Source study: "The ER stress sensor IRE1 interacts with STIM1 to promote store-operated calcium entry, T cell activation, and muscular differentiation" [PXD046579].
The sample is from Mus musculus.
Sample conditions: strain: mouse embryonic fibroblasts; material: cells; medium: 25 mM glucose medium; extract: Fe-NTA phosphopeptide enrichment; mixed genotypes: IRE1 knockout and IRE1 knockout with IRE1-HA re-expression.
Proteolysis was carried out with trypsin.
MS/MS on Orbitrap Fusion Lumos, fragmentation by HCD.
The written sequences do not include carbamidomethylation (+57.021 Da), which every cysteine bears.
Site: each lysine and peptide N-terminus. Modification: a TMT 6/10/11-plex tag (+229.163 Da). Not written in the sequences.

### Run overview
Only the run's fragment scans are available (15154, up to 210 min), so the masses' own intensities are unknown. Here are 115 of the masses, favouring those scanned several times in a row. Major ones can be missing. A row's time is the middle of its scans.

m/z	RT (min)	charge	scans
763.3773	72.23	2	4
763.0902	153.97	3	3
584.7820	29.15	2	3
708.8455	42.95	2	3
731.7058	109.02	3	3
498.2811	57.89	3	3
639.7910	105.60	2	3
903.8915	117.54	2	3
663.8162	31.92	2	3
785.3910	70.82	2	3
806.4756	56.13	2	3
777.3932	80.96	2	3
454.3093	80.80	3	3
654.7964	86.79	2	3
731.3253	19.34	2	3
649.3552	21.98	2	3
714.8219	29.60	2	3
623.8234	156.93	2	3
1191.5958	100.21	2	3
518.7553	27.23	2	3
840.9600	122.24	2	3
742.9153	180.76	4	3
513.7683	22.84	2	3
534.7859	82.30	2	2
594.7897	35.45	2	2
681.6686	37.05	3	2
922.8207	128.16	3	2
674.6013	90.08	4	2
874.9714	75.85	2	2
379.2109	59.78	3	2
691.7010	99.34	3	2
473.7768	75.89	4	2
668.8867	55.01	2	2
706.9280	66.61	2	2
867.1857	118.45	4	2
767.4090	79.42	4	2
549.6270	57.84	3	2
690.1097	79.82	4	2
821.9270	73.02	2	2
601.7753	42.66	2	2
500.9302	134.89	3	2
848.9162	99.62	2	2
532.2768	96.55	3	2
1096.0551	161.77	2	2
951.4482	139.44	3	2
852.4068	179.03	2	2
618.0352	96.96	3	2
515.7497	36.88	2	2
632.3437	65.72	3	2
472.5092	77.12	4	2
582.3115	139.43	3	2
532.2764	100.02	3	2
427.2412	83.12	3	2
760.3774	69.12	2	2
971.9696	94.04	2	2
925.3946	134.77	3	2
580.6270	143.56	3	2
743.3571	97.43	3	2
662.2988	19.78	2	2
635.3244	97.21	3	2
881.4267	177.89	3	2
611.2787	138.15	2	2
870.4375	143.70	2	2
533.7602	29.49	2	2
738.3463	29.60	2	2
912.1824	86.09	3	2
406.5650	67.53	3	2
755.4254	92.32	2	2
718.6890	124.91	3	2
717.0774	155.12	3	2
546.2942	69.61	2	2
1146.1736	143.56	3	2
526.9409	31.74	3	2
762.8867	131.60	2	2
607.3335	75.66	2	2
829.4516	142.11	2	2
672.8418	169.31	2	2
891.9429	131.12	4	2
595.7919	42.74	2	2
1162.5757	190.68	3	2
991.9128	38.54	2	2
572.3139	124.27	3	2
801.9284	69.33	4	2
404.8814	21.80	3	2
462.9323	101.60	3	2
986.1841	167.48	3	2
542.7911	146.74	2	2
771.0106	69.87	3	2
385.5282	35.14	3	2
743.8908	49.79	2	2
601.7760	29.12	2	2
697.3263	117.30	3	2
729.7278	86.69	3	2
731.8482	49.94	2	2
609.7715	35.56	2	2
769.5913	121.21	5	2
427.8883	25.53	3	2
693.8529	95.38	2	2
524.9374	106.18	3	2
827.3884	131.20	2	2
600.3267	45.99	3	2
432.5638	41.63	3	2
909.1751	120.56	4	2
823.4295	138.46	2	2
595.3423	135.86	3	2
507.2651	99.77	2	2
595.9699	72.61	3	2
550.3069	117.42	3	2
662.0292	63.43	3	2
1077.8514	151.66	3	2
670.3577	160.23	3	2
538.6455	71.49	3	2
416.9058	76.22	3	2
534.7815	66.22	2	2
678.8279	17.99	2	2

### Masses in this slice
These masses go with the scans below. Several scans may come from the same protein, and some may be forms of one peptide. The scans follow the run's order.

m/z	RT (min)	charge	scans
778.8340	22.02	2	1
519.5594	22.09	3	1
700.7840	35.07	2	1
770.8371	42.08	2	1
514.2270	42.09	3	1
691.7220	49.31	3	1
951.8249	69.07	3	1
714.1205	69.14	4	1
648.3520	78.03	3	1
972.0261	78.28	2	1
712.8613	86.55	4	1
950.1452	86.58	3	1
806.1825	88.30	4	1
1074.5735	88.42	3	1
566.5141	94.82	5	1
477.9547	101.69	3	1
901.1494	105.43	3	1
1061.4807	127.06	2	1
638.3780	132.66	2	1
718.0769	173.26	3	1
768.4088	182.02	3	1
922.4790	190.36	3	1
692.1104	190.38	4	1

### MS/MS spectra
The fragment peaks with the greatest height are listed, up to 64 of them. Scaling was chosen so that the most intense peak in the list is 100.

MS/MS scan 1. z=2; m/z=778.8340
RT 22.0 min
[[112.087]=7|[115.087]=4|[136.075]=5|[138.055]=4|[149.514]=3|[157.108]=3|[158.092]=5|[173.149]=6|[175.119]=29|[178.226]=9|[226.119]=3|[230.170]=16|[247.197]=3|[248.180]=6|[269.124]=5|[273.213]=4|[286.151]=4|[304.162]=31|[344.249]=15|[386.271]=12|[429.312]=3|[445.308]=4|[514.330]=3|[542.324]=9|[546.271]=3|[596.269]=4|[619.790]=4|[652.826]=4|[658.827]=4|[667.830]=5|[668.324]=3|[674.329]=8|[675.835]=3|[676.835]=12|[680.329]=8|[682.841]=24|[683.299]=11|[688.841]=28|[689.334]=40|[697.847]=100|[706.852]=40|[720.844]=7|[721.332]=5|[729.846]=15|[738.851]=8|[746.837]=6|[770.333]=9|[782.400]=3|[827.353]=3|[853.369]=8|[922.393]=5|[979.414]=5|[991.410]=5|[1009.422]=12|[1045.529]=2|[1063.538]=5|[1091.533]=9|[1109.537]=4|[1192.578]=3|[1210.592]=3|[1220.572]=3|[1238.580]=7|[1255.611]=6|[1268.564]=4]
Ion assignments: y1 +R (175.119); y2 +E (304.162); y4 +YE (596.269); y5 +S (683.299); y6 +S (770.333); b1 +R (386.271); y1-H2O (157.108); y1-NH3 (158.092); y2-H2O (286.151); y7-CH4SO (853.369); b3-H3PO4 (542.324); a2 (445.308); parent-H3PO4 2+ (729.846); parent-CH4SO 2+ (746.837); imm. R-NH3 (112.087); imm. Y (136.075); cleaved tag (230.170)
Top hit: RSS[Phospho]M[Oxidation]SSYEER [0.50]; alternatively RS[Phospho]SM[Oxidation]SSYEER [0.45]
These differ only in where the modification sits.

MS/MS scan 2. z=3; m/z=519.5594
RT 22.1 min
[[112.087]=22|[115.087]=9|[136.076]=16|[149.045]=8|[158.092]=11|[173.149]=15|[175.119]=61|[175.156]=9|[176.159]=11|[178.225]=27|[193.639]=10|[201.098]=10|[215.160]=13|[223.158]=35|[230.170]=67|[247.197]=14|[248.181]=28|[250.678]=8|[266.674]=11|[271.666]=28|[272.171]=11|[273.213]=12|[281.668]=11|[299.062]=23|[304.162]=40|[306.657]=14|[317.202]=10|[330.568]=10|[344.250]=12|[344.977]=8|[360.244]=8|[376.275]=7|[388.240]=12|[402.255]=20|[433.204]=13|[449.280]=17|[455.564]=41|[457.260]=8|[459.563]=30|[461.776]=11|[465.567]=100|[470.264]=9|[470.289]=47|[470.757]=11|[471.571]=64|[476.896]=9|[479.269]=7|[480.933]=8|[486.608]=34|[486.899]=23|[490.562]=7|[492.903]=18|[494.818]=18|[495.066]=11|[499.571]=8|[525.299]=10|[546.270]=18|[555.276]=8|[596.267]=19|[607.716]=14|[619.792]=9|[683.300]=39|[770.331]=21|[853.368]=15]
Ion assignments: y1 +R (175.119); y2 +E (304.162); y3 +E (433.204); y4 +Y (596.267); y5 +S (683.300); y6 +S (770.331); b1 2+ +R (193.639); y1-NH3 (158.092); y7-CH4SO (853.368); b3-H3PO4 2+ (271.666); parent-H3PO4 3+ (486.899); imm. R-NH3 (112.087); imm. Y (136.076); cleaved tag (230.170)
Top hit: RSS[Phospho]M[Oxidation]SSYEER [0.65]; alternatively RS[Phospho]SM[Oxidation]SSYEER [0.35]
These differ only in where the modification sits.

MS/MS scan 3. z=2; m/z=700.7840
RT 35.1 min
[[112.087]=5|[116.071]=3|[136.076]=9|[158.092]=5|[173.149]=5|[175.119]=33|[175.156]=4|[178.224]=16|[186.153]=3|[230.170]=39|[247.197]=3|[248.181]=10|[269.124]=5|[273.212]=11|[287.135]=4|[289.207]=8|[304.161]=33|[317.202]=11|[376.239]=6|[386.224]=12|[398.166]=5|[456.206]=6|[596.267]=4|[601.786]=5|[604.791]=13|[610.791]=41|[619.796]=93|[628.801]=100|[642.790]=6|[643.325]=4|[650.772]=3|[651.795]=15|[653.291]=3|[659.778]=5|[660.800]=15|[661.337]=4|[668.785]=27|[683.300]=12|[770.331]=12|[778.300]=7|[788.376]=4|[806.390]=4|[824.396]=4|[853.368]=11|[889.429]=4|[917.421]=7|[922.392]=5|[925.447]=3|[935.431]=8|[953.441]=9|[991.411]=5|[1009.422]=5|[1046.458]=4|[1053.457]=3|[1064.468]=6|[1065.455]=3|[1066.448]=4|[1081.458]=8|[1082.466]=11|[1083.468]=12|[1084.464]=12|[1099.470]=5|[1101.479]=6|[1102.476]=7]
Ion assignments: y1 +R (175.119); y2 +E (304.161); y4 +YE (596.267); y5 +S (683.300); y6 +S (770.331); b1 +S (317.202); y1-NH3 (158.092); y2-NH3 (287.135); y7-CH4SO (853.368); b2-H3PO4 (386.224); a1 (289.207); a2 (456.206); parent-H3PO4 2+ (651.795); parent-CH4SO 2+ (668.785); imm. R-NH3 (112.087); imm. Y (136.076); cleaved tag (230.170)
Top hit: SS[Phospho]M[Oxidation]SSYEER [0.95]

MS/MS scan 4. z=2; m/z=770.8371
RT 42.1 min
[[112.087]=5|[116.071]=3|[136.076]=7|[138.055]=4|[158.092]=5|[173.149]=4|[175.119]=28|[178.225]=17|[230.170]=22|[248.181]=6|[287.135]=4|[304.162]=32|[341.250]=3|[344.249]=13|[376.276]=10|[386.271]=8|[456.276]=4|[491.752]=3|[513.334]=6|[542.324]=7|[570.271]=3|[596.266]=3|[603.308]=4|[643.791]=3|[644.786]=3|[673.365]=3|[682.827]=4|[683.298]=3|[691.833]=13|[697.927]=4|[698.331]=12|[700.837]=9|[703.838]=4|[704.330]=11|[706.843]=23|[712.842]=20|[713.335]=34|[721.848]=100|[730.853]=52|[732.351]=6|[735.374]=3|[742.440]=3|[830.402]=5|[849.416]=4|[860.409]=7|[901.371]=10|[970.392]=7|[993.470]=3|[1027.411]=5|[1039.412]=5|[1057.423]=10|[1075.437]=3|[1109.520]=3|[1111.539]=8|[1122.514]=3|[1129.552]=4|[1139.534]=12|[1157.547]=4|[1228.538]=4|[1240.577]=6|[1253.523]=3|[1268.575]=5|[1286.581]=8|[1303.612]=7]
Against scan 3, this peptide measures about 140.11 Da heavier. The peaks in common include that scan's y1, y2, y4 and y5.
Ion assignments: y1 +R (175.119); y2 +E (304.162); y4 +YE (596.266); y5 +S (683.298); y7 +MS (901.371); b1 +R (386.271); y1-NH3 (158.092); y2-NH3 (287.135); y8-H3PO4 (970.392); y9-H3PO4 (1057.423); b2-NH3 (456.276); b3-H3PO4 (542.324); b4-H3PO4 (673.365); b8-H3PO4 (1139.534); b8-H3PO4 2+ (570.271); b9-H3PO4 (1268.575); parent-H3PO4 2+ (721.848); imm. R-NH3 (112.087); imm. Y (136.076); cleaved tag (230.170)
Top hit: RSS[Phospho]MSSYEER [0.95]

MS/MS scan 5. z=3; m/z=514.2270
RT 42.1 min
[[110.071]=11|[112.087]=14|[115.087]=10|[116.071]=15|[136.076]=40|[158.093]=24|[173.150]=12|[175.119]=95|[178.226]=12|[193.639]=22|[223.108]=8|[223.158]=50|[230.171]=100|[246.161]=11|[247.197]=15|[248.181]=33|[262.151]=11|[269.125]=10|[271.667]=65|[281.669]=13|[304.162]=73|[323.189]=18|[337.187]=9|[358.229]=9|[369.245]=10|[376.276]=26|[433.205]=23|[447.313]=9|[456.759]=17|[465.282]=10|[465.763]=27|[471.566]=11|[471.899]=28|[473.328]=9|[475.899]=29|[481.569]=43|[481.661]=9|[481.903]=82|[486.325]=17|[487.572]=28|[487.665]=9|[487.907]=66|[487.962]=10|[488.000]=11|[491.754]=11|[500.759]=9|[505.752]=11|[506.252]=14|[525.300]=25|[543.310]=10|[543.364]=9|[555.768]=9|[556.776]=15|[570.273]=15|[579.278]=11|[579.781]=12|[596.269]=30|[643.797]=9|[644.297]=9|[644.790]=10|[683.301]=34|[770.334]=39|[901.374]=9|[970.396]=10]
Same neutral mass as scan 4, at another charge and at about the same time. Shared peaks include scan 4's y1, y2, y4, y5 and y7.
Ion assignments: y1 +R (175.119); y2 +E (304.162); y3 +E (433.205); y4 +Y (596.269); y5 +S (683.301); y6 +S (770.334); y7 +M (901.374); b1 2+ +R (193.639); y1-NH3 (158.093); y8-H3PO4 (970.396); b3-H3PO4 2+ (271.667); b4-H3PO4 2+ (337.187); b7-H3PO4 2+ (505.752); b8-H3PO4 2+ (570.273); parent-H3PO4 3+ (481.569); imm. R-NH3 (112.087); imm. Y (136.076); cleaved tag (230.171)
Top hit: RSS[Phospho]MSSYEER [0.90]; alternatively RS[Phospho]SMSSYEER [0.10]
These differ only in where the modification sits.

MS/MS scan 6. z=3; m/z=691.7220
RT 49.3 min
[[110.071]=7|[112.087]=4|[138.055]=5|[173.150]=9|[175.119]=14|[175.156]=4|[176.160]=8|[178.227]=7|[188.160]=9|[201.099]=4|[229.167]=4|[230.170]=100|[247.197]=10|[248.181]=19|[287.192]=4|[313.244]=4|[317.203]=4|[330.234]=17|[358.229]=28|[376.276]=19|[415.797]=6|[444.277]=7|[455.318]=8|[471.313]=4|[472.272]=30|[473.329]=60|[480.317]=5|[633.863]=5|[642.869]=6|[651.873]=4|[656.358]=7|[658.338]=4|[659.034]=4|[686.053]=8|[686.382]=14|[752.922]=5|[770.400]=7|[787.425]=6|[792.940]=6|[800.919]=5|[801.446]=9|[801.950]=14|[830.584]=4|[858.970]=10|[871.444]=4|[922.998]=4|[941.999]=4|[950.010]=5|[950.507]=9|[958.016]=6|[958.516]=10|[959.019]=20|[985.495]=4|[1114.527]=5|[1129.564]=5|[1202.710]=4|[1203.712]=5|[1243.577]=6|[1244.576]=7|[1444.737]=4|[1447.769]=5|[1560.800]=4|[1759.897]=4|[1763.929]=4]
Ion assignments: y1 +K (376.276); y2 +P (473.329); y3 +K (830.584); y3 2+ (415.797); y4 2+ +E (480.317); y6 +NE (1202.710); y9 2+ +SNT (752.922); y10 2+ +P (801.446); b1 +Q (358.229); b2 +N (472.272); b4 +PS (656.358); b5 +N (770.400); b6 +T (871.444); b7 +N (985.495); b8 +E (1114.527); b9 +E (1243.577); b10 2+ +K (800.919); y2-H2O (455.318); y4-H2O 2+ (471.313); y10-NH3 2+ (792.940); a1 (330.234); a2 (444.277); parent-NH3 3+ (686.053); cleaved tag (230.170); parent-NH3 3+ iso1 (686.382); y10 2+ iso1 (801.950); y6 iso1 (1203.712); b9 iso1 (1244.576)
Top hit: QNPSNTNEEKPK [0.99]

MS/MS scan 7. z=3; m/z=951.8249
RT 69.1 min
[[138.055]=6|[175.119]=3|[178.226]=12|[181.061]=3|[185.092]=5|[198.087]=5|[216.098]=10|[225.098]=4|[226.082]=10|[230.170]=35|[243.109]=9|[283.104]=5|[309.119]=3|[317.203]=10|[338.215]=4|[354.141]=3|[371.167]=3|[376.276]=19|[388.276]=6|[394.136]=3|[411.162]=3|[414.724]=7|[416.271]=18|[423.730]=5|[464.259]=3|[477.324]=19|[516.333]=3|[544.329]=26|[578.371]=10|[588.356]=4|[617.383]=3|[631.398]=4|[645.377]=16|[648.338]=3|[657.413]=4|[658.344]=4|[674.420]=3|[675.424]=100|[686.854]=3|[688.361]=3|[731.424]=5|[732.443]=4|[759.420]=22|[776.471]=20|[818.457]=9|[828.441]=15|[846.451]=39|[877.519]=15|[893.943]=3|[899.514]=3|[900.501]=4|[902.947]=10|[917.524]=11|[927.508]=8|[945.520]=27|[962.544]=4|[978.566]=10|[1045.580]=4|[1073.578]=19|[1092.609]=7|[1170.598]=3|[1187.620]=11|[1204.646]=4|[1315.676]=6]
Ion assignments: y1 +K (376.276); y2 +T (477.324); y3 +T (578.371); y4 +P (675.424); y4 2+ (338.215); y5 +T (776.471); y6 +T (877.519); y7 +T (978.566); y8 +N (1092.609); b1 +S (317.203); b2 +V (416.271); b3 +Q (544.329); b4 +T (645.377); b5 +N (759.420); b6 +S (846.451); b7 +V (945.520); b8 +Q (1073.578); b9 +N (1187.620); b10 +Q (1315.676); y4-H2O (657.413); b6-H2O (828.441); b7-H2O (927.508); b9-NH3 (1170.598); a2 (388.276); a3 (516.333); a4 (617.383); a5 (731.424); a6 (818.457); a7 (917.524); a8 (1045.580); internal TN-H2O (198.087); internal TN (216.098); internal QN (243.109); internal QNQ (371.167); cleaved tag (230.170)
Top hit: SVQTNSVQNQGSSSQNTTTPTTK [0.99]

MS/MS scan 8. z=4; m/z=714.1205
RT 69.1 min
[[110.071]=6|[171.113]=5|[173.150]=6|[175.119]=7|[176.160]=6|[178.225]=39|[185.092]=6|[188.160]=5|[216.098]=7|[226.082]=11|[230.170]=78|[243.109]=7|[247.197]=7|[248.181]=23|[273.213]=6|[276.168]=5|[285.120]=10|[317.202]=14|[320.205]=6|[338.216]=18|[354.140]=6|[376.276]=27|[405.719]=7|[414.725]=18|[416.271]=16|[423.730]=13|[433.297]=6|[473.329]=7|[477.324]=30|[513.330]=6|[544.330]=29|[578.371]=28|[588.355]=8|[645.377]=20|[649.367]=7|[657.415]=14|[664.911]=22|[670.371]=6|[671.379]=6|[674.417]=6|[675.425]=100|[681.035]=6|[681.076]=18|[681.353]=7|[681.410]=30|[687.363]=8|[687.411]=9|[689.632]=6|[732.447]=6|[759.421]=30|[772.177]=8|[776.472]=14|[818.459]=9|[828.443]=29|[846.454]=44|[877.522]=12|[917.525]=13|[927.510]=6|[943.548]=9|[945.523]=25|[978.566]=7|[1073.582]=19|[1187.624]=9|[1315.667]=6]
Same neutral mass as scan 7, at another charge and at about the same time. Recurring here: that scan's y1, y2, y3, y4, y4 2+, y5, y6 and y7.
Ion assignments: y1 +K (376.276); y2 +T (477.324); y3 +T (578.371); y4 +P (675.425); y4 2+ (338.216); y5 +T (776.472); y6 +T (877.522); y7 +T (978.566); b1 +S (317.202); b2 +V (416.271); b3 +Q (544.330); b4 +T (645.377); b5 +N (759.421); b6 +S (846.454); b7 +V (945.523); b8 +Q (1073.582); b9 +N (1187.624); y4-H2O (657.415); b6-H2O (828.443); b7-H2O (927.510); a6 (818.459); a7 (917.525); internal TN (216.098); internal QN (243.109); cleaved tag (230.170)
Top hit: SVQTNSVQNQGSSSQNTTTPTTK [0.99]

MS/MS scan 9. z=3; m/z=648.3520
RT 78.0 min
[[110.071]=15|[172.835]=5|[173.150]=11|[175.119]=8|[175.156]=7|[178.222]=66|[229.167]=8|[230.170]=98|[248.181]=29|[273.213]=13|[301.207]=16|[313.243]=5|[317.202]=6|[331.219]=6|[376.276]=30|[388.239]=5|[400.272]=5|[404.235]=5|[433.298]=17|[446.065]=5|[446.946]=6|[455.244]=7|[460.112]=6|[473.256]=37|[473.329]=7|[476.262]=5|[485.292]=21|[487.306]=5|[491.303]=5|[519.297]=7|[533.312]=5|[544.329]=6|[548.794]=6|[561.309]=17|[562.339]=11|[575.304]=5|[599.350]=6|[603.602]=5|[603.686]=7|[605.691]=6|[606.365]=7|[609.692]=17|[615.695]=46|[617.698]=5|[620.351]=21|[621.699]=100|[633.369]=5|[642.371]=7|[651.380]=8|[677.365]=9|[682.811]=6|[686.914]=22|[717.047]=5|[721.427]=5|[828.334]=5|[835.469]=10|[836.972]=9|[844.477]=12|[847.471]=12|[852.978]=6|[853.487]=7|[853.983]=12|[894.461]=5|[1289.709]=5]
Ion assignments: y1 +K (376.276); y2 +G (433.298); y3 +E (562.339); y4 +D (677.365); y6 +AV (847.471); y9 2+ +PAK (686.914); b1 +S (317.202); b2 +S (404.235); b6 2+ (548.794); y3-H2O (544.329); y10-H3PO4 2+ (721.427); b3-H3PO4 (473.256); b7-H2O 2+ (575.304); b9-H3PO4 2+ (642.371); parent-H3PO4 3+ (615.695); cleaved tag (230.170)
Top hit: SSS[Phospho]PAKAVDEGK [0.99]

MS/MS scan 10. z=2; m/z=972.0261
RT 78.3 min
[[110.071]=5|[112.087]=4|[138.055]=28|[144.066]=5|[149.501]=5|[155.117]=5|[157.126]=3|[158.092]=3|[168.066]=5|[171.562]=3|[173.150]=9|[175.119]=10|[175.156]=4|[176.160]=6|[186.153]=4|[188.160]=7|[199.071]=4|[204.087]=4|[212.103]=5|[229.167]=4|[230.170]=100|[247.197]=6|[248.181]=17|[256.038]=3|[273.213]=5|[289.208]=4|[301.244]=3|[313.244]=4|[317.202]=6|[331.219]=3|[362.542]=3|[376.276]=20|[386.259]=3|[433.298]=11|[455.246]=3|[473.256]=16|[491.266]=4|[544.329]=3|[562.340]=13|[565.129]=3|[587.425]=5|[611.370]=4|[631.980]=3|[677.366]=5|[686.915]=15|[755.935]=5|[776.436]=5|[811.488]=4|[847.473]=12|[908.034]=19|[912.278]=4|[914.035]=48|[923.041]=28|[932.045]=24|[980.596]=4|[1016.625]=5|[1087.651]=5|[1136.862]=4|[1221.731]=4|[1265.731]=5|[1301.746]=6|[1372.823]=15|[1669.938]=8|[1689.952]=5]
The same neutral mass as scan 9, in a different charge state and at about the same time. The peaks in common include that scan's b1, y1, y2, y3, y4, y6 and y9 2+.
Ion assignments: y1 +K (376.276); y2 +G (433.298); y3 +E (562.340); y4 +D (677.366); y5 +V (776.436); y6 +A (847.473); y9 +PAK (1372.823); y9 2+ (686.915); b1 +S (317.202); y3-H2O (544.329); b3-H3PO4 (473.256); a1 (289.208); parent-H3PO4 2+ (923.041); internal PAKAVD (811.488); cleaved tag (230.170)
Top hit: SSS[Phospho]PAKAVDEGK [0.95]; alternatively SS[Phospho]SPAKAVDEGK [0.05]
These differ only in where the modification sits.

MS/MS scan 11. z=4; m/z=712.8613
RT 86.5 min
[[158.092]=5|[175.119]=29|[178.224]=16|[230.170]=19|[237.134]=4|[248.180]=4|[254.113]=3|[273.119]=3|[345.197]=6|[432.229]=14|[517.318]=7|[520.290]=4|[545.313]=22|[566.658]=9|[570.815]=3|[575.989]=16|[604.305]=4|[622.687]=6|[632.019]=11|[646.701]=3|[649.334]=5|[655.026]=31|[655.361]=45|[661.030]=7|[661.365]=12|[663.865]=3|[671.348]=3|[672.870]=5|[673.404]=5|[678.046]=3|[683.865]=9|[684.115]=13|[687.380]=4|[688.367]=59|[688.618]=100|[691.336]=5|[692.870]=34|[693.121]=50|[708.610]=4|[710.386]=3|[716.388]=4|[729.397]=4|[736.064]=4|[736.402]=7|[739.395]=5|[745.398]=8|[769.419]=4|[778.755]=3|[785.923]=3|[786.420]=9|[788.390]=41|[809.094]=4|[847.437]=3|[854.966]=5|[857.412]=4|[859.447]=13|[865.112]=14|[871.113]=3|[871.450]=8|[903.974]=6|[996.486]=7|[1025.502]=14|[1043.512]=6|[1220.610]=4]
Ion assignments: y1 +R (175.119); y5 (604.305); y6 +S (691.336); y7 +P (788.390); b1 +D (345.197); b2 +S (432.229); b3 +L (545.313); b5 +PS (729.397); b6 +G (786.420); b8 2+ +PR (520.290); b10 2+ +EE (649.334); b12 3+ +AK (575.989); b14 3+ +PA (632.019); y1-NH3 (158.092); y2-NH3 (273.119); y8-H3PO4 (857.412); y10-H3PO4 (1025.502); b12-NH3 2+ (854.966); a3 (517.318); parent-H3PO4 4+ (688.367); parent-NH3 4+ (708.610); cleaved tag (230.170); parent-H3PO4 4+ iso1 (688.618)
Top hit: DSLPSGPREEAKPAS[Phospho]PSSVQDR [0.99]

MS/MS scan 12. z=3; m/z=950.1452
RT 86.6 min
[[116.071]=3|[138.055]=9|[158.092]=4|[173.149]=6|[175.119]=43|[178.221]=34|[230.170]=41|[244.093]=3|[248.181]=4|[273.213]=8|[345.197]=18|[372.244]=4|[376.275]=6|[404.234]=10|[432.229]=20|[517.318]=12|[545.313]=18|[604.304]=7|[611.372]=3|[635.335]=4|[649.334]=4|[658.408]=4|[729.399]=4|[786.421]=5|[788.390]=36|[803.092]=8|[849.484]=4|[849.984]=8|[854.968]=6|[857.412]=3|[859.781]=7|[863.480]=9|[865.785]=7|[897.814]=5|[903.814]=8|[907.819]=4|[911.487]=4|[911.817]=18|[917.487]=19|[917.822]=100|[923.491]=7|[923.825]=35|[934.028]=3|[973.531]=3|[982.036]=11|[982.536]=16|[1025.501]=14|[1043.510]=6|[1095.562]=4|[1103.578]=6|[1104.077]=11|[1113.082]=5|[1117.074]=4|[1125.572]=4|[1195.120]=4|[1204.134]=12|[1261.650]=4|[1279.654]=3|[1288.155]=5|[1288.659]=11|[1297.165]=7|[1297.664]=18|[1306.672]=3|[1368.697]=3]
The same neutral mass as scan 11, in a different charge state and at about the same time. Recurring here: scan 11's b2, b3, b5, b6, b10 2+, y1, y5 and y7.
Ion assignments: y1 +R (175.119); y5 (604.304); y7 +PS (788.390); b1 +D (345.197); b2 +S (432.229); b3 +L (545.313); b5 +PS (729.399); b6 +G (786.421); b10 (1297.664); b10 2+ (649.334); b11 +A (1368.697); b12 2+ +K (863.480); y1-NH3 (158.092); y8-H3PO4 (857.412); y10-H3PO4 (1025.501); y19-H3PO4 2+ (1103.578); b10-H2O (1279.654); b12-NH3 2+ (854.968); b15-H3PO4 2+ (982.036); a2 (404.234); a3 (517.318); parent-H3PO4 3+ (917.487); cleaved tag (230.170); b15-H3PO4 2+ iso1 (982.536); y19-H3PO4 2+ iso1 (1104.077)
Top hit: DSLPSGPREEAKPAS[Phospho]PSSVQDR [0.99]

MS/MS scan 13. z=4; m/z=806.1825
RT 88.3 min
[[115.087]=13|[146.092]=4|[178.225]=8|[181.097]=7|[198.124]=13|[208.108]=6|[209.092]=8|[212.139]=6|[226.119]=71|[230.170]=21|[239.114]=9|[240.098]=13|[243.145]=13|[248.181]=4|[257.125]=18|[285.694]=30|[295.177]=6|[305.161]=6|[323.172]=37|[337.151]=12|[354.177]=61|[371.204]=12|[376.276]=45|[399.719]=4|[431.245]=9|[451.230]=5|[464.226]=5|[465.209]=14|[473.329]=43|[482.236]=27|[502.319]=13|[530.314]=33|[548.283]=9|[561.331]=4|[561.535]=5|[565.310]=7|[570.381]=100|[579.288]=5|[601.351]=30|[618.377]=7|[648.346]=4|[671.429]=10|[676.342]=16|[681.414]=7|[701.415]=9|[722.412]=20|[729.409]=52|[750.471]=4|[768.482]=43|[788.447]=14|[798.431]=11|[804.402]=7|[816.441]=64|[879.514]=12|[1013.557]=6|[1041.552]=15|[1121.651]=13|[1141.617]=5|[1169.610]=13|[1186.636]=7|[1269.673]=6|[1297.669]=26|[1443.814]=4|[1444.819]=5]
Ion assignments: y1 +K (376.276); y2 +P (473.329); y3 +P (570.381); y3 2+ (285.694); y4 +T (671.429); y5 +P (768.482); y8 +PQQ (1121.651); y8 2+ (561.331); y11 +PPQ (1443.814); y11 2+ (722.412); b3 +GSG (431.245); b4 +V (530.314); b5 +A (601.351); b6 +Q (729.409); b7 +S (816.441); b9 +PQ (1041.552); b10 +Q (1169.610); b11 +Q (1297.669); y5-H2O (750.471); y6-NH3 (879.514); b7-H2O (798.431); a4 (502.319); a6 (701.415); a7 (788.447); a9 (1013.557); a10 (1141.617); a11 (1269.673); internal PQ-CO (198.124); internal PQ (226.119); internal QQ (257.125); internal QPP (323.172); internal PQQ (354.177); internal QQPP (451.230); internal PQQQ (482.236); internal PPQPQ (548.283); internal PQQQP (579.288); internal PQQQPP (676.342); cleaved tag (230.170); y11 iso1 (1444.819)
Top hit: GSGVAQSPQQQPQQQPPQPQQPTPPK [0.99]

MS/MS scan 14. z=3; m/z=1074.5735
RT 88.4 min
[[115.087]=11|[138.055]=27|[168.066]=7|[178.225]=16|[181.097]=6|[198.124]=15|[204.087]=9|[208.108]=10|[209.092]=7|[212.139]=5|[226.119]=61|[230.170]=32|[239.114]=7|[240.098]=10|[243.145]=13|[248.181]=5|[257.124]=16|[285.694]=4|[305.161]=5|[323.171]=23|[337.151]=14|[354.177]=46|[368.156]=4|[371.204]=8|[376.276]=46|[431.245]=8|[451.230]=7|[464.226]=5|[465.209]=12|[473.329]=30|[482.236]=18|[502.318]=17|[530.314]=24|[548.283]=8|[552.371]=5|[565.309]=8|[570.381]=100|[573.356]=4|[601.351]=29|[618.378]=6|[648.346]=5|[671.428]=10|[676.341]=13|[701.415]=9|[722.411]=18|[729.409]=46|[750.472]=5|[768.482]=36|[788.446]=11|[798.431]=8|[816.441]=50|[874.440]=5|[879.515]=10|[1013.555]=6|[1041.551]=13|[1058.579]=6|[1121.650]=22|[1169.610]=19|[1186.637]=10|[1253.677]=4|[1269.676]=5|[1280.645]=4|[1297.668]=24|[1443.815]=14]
Same neutral mass as scan 13, in a different charge state and at about the same time. The peaks in common include that scan's y2, y3, y3 2+, y4, y5, y8, y11 and y11 2+.
Ion assignments: y1 +K (376.276); y2 +P (473.329); y3 +P (570.381); y3 2+ (285.694); y4 +T (671.428); y5 +P (768.482); y8 +PQQ (1121.650); y11 +PPQ (1443.815); y11 2+ (722.411); b3 +GSG (431.245); b4 +V (530.314); b5 +A (601.351); b6 +Q (729.409); b7 +S (816.441); b9 +PQ (1041.551); b10 +Q (1169.610); b11 +Q (1297.668); y3-H2O (552.371); y5-H2O (750.472); y6-NH3 (879.515); b7-H2O (798.431); b11-NH3 (1280.645); a4 (502.318); a5 (573.356); a6 (701.415); a7 (788.446); a9 (1013.555); a11 (1269.676); internal PQ-CO (198.124); internal PQ (226.119); internal QQ (257.124); internal QPP (323.171); internal PQQ (354.177); internal QQPP (451.230); internal PQQQ (482.236); internal PPQPQ (548.283); internal PQQQPP (676.341); cleaved tag (230.170)
Top hit: GSGVAQSPQQQPQQQPPQPQQPTPPK [0.99]

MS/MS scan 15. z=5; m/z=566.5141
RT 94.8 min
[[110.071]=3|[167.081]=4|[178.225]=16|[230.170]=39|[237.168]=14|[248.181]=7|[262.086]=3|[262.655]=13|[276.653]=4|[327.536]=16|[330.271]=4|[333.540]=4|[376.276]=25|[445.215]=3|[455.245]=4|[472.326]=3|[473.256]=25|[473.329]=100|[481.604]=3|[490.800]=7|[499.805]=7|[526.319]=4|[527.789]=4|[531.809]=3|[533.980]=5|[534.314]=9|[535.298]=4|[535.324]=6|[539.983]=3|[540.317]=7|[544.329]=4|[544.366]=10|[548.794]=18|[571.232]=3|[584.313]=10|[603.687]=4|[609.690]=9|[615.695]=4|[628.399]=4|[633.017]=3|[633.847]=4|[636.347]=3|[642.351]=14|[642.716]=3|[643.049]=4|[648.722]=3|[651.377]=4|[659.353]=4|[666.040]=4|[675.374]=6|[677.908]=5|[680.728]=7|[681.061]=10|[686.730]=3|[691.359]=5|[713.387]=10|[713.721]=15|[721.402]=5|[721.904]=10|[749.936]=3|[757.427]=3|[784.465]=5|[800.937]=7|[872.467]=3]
Ion assignments: y1 +K (376.276); y2 +P (473.329); y2 2+ (237.168); y3 +A (544.366); b3 +SSS[Phospho] (571.232); b6 2+ +PAK (548.794); b7 2+ +A (584.313); b8 2+ +V (633.847); b9 2+ +D (691.359); b12 3+ +EGK (642.351); b13 3+ +V (675.374); b14 3+ +N (713.387); b3-H3PO4 (473.256); b6-H3PO4 2+ (499.805); b7-H3PO4 2+ (535.324); internal NM[Oxidation] (262.086); internal EGK-H2O (526.319); internal EGK (544.329); internal GKVN (628.399); internal DEGK (659.353); cleaved tag (230.170); b14 3+ iso1 (713.721)
Top hit: SSS[Phospho]PAKAVDEGKVNM[Oxidation]APK [0.65]; alternatively SS[Phospho]SPAKAVDEGKVNM[Oxidation]APK [0.20]; alternatively S[Phospho]SSPAKAVDEGKVNM[Oxidation]APK [0.15]
These differ only in where the modification sits.

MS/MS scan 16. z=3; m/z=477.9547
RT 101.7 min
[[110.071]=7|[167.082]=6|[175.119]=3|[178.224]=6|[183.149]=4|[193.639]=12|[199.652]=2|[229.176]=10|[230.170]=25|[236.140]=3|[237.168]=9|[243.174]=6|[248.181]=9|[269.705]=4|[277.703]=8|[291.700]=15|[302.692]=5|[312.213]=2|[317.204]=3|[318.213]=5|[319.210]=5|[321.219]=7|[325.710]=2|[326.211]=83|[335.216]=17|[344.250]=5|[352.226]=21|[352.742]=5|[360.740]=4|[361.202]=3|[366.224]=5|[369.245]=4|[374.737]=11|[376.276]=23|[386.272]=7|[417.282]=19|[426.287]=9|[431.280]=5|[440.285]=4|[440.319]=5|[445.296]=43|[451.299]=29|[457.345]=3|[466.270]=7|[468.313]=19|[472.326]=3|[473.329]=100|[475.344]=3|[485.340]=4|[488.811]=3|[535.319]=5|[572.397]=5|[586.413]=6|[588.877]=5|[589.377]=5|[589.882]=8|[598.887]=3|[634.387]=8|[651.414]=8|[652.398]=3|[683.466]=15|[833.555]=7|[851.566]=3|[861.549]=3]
Ion assignments: y1 +K (376.276); y2 +P (473.329); y2 2+ (237.168); y3 +L (586.413); y4 +P (683.466); b1 +R (386.272); b1 2+ (193.639); b2 +V (485.340); b2 2+ (243.174); b3 2+ +P (291.700); b2-NH3 (468.313); b4-H3PO4 (651.414); b4-H3PO4 2+ (326.211); b5-H3PO4 2+ (374.737); b6-H3PO4 (861.549); b6-H3PO4 2+ (431.280); a2 (457.345); parent-H3PO4 3+ (445.296); cleaved tag (230.170)
Top hit: RVPS[Phospho]PLPK [0.99]

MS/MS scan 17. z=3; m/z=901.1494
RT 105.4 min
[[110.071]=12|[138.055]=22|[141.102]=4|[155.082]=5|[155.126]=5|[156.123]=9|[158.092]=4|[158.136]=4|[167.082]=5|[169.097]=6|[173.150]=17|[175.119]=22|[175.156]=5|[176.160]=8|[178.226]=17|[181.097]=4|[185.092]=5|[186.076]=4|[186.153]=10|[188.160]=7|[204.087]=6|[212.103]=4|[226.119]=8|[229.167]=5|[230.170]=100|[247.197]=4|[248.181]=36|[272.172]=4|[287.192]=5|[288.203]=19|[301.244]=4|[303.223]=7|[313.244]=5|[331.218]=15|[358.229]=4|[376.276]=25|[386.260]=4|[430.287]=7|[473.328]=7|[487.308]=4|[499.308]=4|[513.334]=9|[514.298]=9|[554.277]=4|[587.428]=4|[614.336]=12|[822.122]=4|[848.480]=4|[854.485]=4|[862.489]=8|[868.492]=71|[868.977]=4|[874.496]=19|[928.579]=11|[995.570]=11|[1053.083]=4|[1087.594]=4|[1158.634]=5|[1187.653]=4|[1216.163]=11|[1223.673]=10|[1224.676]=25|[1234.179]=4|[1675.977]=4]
Ion assignments: y1 +R (175.119); y2 +L (288.203); y4 +PE (514.298); y6 +GK (928.579); y11 (1675.977); y14 2+ +NSL (995.570); y15 2+ +D (1053.083); b1 +T (331.218); b2 +V (430.287); y1-NH3 (158.092); y16-H3PO4 2+ (1087.594); b3-H3PO4 (499.308); b4-H3PO4 (614.336); b16-H3PO4 2+ (1158.634); a1 (303.223); parent-H3PO4 3+ (868.492); cleaved tag (230.170)
Top hit: TVS[Phospho]DNSLSSSKEGKPELR [0.99]

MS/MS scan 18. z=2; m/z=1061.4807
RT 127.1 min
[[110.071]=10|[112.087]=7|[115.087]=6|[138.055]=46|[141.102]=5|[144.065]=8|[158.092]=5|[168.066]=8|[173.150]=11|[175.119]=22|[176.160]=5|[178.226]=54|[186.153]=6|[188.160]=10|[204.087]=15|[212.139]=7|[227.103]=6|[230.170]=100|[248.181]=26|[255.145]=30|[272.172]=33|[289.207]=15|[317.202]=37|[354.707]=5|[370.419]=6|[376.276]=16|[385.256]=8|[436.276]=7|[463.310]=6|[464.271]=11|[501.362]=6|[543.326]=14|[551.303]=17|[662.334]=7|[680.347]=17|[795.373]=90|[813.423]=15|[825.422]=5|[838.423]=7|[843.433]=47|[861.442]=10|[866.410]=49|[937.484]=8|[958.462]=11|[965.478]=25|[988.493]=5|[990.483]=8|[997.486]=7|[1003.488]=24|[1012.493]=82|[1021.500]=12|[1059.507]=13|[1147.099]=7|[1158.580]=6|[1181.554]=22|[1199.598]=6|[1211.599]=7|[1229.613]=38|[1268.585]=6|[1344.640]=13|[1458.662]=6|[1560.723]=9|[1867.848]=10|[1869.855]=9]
Ion assignments: y1 +R (175.119); y2 +P (272.172); y3 +L (385.256); y5 +GT (543.326); b1 +S (317.202); b2 +F (464.271); b3 +S (551.303); b4 +E (680.347); b5 +D (795.373); b6 +A (866.410); b7 +V (965.478); b9 +TD (1181.554); b10 +S (1268.585); y1-NH3 (158.092); y2-NH3 (255.145); y9-H3PO4 (843.433); y10-H3PO4 (958.462); y11-H3PO4 (1059.507); y12-H3PO4 (1158.580); y13-H3PO4 (1229.613); y14-H3PO4 (1344.640); y16-H3PO4 (1560.723); b4-H2O (662.334); a1 (289.207); a2 (436.276); a7 (937.484); parent-H3PO4 2+ (1012.493); imm. R-NH3 (112.087); cleaved tag (230.170)
Top hit: SFSEDAVTDSSGS[Phospho]GTLPR [0.60]; alternatively SFSEDAVTDSS[Phospho]GSGTLPR [0.35]
These differ only in where the modification sits.

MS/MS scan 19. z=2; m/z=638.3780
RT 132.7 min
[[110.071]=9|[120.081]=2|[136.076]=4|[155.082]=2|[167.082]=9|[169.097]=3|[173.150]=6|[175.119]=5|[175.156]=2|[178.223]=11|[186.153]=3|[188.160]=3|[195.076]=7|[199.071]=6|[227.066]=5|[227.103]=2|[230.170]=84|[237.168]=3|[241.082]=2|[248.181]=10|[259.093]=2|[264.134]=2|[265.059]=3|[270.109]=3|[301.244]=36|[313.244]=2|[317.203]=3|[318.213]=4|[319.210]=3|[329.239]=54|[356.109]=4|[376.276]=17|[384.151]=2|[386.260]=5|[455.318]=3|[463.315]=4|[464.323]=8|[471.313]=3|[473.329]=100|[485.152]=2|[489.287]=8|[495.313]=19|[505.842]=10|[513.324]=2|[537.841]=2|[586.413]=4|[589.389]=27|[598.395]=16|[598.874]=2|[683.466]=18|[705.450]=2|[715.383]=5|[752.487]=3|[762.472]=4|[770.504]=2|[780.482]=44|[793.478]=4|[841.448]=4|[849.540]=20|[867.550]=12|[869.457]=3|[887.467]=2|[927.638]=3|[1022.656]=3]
Compared with scan 16, the neutral mass is about 156.10 Da lighter. Recurring here: that scan's y1, y2, y3 and y4. Moved by the same mass: scan 16's b2 to 329.239 (b1 here).
Ion assignments: y1 +K (376.276); y2 +P (473.329); y3 +L (586.413); y4 +P (683.466); b1 +V (329.239); y2-H2O (455.318); y5-H3PO4 (752.487); y6-H3PO4 (849.540); b3-H3PO4 (495.313); b5-H3PO4 (705.450); a1 (301.244); parent-H3PO4 2+ (589.389); internal PS[Phospho] (265.059); cleaved tag (230.170)
Top hit: VPS[Phospho]PLPK [0.99]

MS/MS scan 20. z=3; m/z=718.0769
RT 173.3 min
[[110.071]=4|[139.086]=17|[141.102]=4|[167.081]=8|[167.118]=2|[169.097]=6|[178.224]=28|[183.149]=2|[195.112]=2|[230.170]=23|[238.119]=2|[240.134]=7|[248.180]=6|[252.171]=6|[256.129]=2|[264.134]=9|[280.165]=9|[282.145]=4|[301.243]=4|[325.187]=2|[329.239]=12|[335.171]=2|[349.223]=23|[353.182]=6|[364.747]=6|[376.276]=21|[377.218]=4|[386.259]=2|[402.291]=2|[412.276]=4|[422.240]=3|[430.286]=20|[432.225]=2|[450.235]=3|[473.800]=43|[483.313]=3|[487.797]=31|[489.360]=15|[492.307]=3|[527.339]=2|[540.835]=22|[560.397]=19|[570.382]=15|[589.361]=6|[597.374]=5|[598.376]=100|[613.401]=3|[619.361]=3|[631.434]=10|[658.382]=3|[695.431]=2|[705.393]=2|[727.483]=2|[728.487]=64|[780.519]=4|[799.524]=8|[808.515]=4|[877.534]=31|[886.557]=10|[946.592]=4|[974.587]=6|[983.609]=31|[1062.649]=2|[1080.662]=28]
Ion assignments: y1 +K (376.276); y2 +L (489.360); y3 +A (560.397); y4 +A (631.434); y5 +P (728.487); y5 2+ (364.747); y6 +A (799.524); y7 +S (886.557); y8 +P (983.609); y8 2+ (492.307); y9 +P (1080.662); y9 2+ (540.835); y10 2+ +P (589.361); b1 +V (329.239); b2 +T (430.286); b3 +P (527.339); b4 +A (598.376); b5 +P (695.431); b6 +L (808.515); y9-H2O (1062.649); b2-H2O (412.276); b7-H3PO4 (877.534); b8-H3PO4 (974.587); a1 (301.243); a2 (402.291); a4 (570.382); a6 (780.519); internal PA-CO (141.102); internal PP-CO (167.118); internal PA (169.097); internal PP (195.112); internal PSA-H2O (238.119); internal APA (240.134); internal PSA (256.129); internal PPS-H2O (264.134); internal PPS (282.145); internal PPSA (353.182); internal PPPSA (450.235); cleaved tag (230.170)
Top hit: VTPAPLS[Phospho]PPPSAPAALK [0.99]

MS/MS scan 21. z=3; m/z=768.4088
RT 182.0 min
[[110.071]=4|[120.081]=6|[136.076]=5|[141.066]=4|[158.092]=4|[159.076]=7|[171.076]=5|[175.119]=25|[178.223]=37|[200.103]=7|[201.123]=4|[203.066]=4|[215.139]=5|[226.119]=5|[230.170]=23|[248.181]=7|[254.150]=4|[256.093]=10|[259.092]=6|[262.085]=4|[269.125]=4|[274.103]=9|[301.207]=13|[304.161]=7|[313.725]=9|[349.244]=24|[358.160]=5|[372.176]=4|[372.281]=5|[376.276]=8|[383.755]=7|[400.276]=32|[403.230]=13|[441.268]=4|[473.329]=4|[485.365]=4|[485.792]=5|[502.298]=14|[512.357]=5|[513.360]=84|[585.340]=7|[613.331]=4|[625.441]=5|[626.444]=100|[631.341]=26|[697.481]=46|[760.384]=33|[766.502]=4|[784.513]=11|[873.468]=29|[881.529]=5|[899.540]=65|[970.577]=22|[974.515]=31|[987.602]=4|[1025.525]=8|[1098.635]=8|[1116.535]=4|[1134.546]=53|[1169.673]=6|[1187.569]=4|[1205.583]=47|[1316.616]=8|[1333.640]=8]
Ion assignments: y1 +R (175.119); y2 +E (304.161); y3 +V (403.230); y4 +V (502.298); y5 +E (631.341); y6 +E (760.384); y7 +L (873.468); y8 +T (974.515); y9 +C (1134.546); y10 +A (1205.583); y11 +Q (1333.640); b1 +A (301.207); b2 +V (400.276); b3 +L (513.360); b4 +L (626.444); b5 +A (697.481); b6 +S (784.513); b7 +D (899.540); b8 +A (970.577); b9 +Q (1098.635); b10 +A (1169.673); y1-NH3 (158.092); y5-H2O (613.331); y9-H2O (1116.535); y10-H2O (1187.569); y11-NH3 (1316.616); b6-H2O (766.502); b7-H2O (881.529); a2 (372.281); a3 (485.365); internal AS-H2O (141.066); internal AS (159.076); internal AQ (200.103); internal SD (203.066); internal TL (215.139); internal ASD-H2O (256.093); internal EE (259.092); internal CT (262.085); internal ASD (274.103); internal EEV (358.160); internal LEE (372.176); cleaved tag (230.170)
Top hit: AVLLASDAQACTLEEVVER [0.99]

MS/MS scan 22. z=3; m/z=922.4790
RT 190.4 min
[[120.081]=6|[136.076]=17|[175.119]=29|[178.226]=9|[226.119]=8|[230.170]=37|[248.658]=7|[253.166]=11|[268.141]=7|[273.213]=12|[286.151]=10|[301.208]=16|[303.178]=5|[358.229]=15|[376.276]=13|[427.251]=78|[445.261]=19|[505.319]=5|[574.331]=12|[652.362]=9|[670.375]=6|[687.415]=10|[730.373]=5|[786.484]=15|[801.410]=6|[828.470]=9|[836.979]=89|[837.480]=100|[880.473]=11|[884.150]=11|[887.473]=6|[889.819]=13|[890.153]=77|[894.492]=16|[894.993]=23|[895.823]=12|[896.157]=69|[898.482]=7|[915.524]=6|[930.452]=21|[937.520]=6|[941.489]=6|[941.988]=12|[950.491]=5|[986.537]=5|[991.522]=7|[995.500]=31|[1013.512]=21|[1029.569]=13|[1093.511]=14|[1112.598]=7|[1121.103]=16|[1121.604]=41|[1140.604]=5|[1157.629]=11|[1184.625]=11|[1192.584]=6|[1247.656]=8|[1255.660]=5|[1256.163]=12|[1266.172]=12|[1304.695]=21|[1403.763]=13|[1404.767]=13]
Ion assignments: y1 +R (175.119); y2 +Q (303.178); y5 +GTL (574.331); y6 +L (687.415); y7 +V (786.484); y8 +E (915.524); y9 +N (1029.569); y10 +Q (1157.629); y11 +F (1304.695); y12 +V (1403.763); y14 2+ +IR (836.979); y15 2+ +D (894.492); y19 2+ (1121.103); b1 +A (301.208); b2 +G (358.229); y2-NH3 (286.151); y10-NH3 (1140.604); y14-NH3 2+ (828.470); y19-NH3 2+ (1112.598); b3-H3PO4 (427.251); b5-H3PO4 (652.362); b7-H3PO4 (880.473); b8-H3PO4 (995.500); b15-H3PO4 2+ (941.489); a1 (273.213); parent-H3PO4 3+ (889.819); internal PQ (226.119); imm. F (120.081); cleaved tag (230.170); y14 2+ iso1 (837.480); y15 2+ iso1 (894.993); b15-H3PO4 2+ iso1 (941.988); y19 2+ iso1 (1121.604); y12 iso1 (1404.767)
Top hit: AGS[Phospho]PQLDDIRVFQNEVLGTLQR [0.99]
Probably co-isolated: WGEAGAEYVVESTGVFTTM[Oxidation]EK, charge 3, m/z 922.46; its peaks: y1 (376.276); y2 (505.319); b5 (730.373); b6 (801.410); b7 (930.452); b8 (1093.511); b9 (1192.584)

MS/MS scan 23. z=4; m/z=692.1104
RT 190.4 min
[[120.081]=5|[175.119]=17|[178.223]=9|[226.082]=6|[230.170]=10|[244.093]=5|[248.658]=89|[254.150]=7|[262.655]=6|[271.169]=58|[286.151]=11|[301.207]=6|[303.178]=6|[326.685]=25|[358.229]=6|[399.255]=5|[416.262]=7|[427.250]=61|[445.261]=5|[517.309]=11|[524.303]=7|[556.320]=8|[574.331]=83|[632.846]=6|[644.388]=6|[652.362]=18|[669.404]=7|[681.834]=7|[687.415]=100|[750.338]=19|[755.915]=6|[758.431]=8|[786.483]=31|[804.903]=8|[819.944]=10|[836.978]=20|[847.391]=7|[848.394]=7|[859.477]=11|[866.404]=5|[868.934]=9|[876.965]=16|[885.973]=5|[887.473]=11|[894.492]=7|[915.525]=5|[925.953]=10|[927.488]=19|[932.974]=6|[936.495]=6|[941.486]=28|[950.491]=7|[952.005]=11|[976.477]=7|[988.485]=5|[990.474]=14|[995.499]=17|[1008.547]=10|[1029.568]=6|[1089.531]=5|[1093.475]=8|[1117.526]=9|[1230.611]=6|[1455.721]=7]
The same neutral mass as scan 22, in a different charge state and at about the same time. The peaks in common include that scan's y2, y5, y6, y7, y8, y9, y14 2+ and y15 2+.
Ion assignments: y1 +R (175.119); y2 +Q (303.178); y3 +L (416.262); y4 +T (517.309); y5 +G (574.331); y6 +L (687.415); y7 +V (786.483); y8 +E (915.525); y9 +N (1029.568); y14 2+ (836.978); y15 2+ +D (894.492); y16 2+ +D (952.005); y17 2+ +L (1008.547); b1 +A (301.207); b2 +G (358.229); b5 +S[Phospho]PQ (750.338); b8 +LDD (1093.475); b10 2+ +IR (681.834); b12 2+ +VF (804.903); b13 2+ +Q (868.934); b14 2+ +N (925.953); b15 2+ +E (990.474); y2-NH3 (286.151); y5-H2O (556.320); y6-H2O (669.404); y15-NH3 2+ (885.973); b3-H3PO4 (427.250); b4-H3PO4 (524.303); b5-H3PO4 (652.362); b8-H3PO4 (995.499); b10-H3PO4 2+ (632.846); b12-H3PO4 2+ (755.915); b13-H3PO4 2+ (819.944); b14-H3PO4 2+ (876.965); b15-H3PO4 2+ (941.486); internal NE-H2O (226.082); internal NE (244.093); imm. F (120.081); cleaved tag (230.170)
Top hit: AGS[Phospho]PQLDDIRVFQNEVLGTLQR [0.99]

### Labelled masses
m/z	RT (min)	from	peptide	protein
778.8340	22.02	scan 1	RSS[Phospho]M[Oxidation]SSYEER (site uncertain)	Fez2
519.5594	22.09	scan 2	RSS[Phospho]M[Oxidation]SSYEER (site uncertain)	Fez2
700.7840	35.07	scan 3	SS[Phospho]M[Oxidation]SSYEER	Fez2
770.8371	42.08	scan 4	RSS[Phospho]MSSYEER	Fez2
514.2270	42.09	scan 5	RSS[Phospho]MSSYEER (site uncertain)	Fez2
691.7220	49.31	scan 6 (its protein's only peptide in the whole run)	QNPSNTNEEKPK	Wbp4 (rests on one peptide)
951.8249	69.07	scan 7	SVQTNSVQNQGSSSQNTTTPTTK	Inf2
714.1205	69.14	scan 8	SVQTNSVQNQGSSSQNTTTPTTK	Inf2
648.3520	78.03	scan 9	SSS[Phospho]PAKAVDEGK	Mia3
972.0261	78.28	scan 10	SSS[Phospho]PAKAVDEGK (site uncertain)	Mia3
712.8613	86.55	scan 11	DSLPSGPREEAKPAS[Phospho]PSSVQDR	Mia3
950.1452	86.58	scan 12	DSLPSGPREEAKPAS[Phospho]PSSVQDR	Mia3
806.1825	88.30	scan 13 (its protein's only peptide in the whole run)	GSGVAQSPQQQPQQQPPQPQQPTPPK	Pacs1 (rests on one peptide)
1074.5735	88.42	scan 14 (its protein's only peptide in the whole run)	GSGVAQSPQQQPQQQPPQPQQPTPPK	Pacs1 (rests on one peptide)
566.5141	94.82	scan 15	SSS[Phospho]PAKAVDEGKVNM[Oxidation]APK (site uncertain)	Mia3
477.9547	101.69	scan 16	RVPS[Phospho]PLPK	Ubac1
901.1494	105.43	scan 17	TVS[Phospho]DNSLSSSKEGKPELR	Fnbp1
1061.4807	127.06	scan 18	SFSEDAVTDSSGS[Phospho]GTLPR (site uncertain)	Inf2
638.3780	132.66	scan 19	VPS[Phospho]PLPK	Ubac1
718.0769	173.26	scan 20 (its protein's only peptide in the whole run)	VTPAPLS[Phospho]PPPSAPAALK	Srebf1 (rests on one peptide)
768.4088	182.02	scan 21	AVLLASDAQACTLEEVVER	Inf2
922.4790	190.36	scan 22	AGS[Phospho]PQLDDIRVFQNEVLGTLQR	Eif2b5
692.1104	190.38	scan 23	AGS[Phospho]PQLDDIRVFQNEVLGTLQR	Eif2b5

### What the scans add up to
- Scans 1, 2, 3, 4 and 5: 2 peptides of Fasciculation and elongation protein zeta-2 (Fez2, Q6TYB5). These scans cover residues 198-207 of its 348 residues.
- Scans 7, 8, 18 and 21: 3 peptides of Inverted formin-2 (Inf2, Q0GNC1). These scans cover residues 322-340, 359-381 and 1216-1233 of its 1273 residues.
- Scans 9, 10, 11, 12 and 15: 3 peptides of Transport and Golgi organization protein 1 homolog (Mia3, Q8BI84). These scans cover residues 1768-1785 and 1901-1922 of its 1930 residues.
- Scans 16 and 19: 2 peptides of Ubiquitin-associated domain-containing protein 1 (Ubac1, Q8VDI7). These scans cover residues 95-102 of its 409 residues.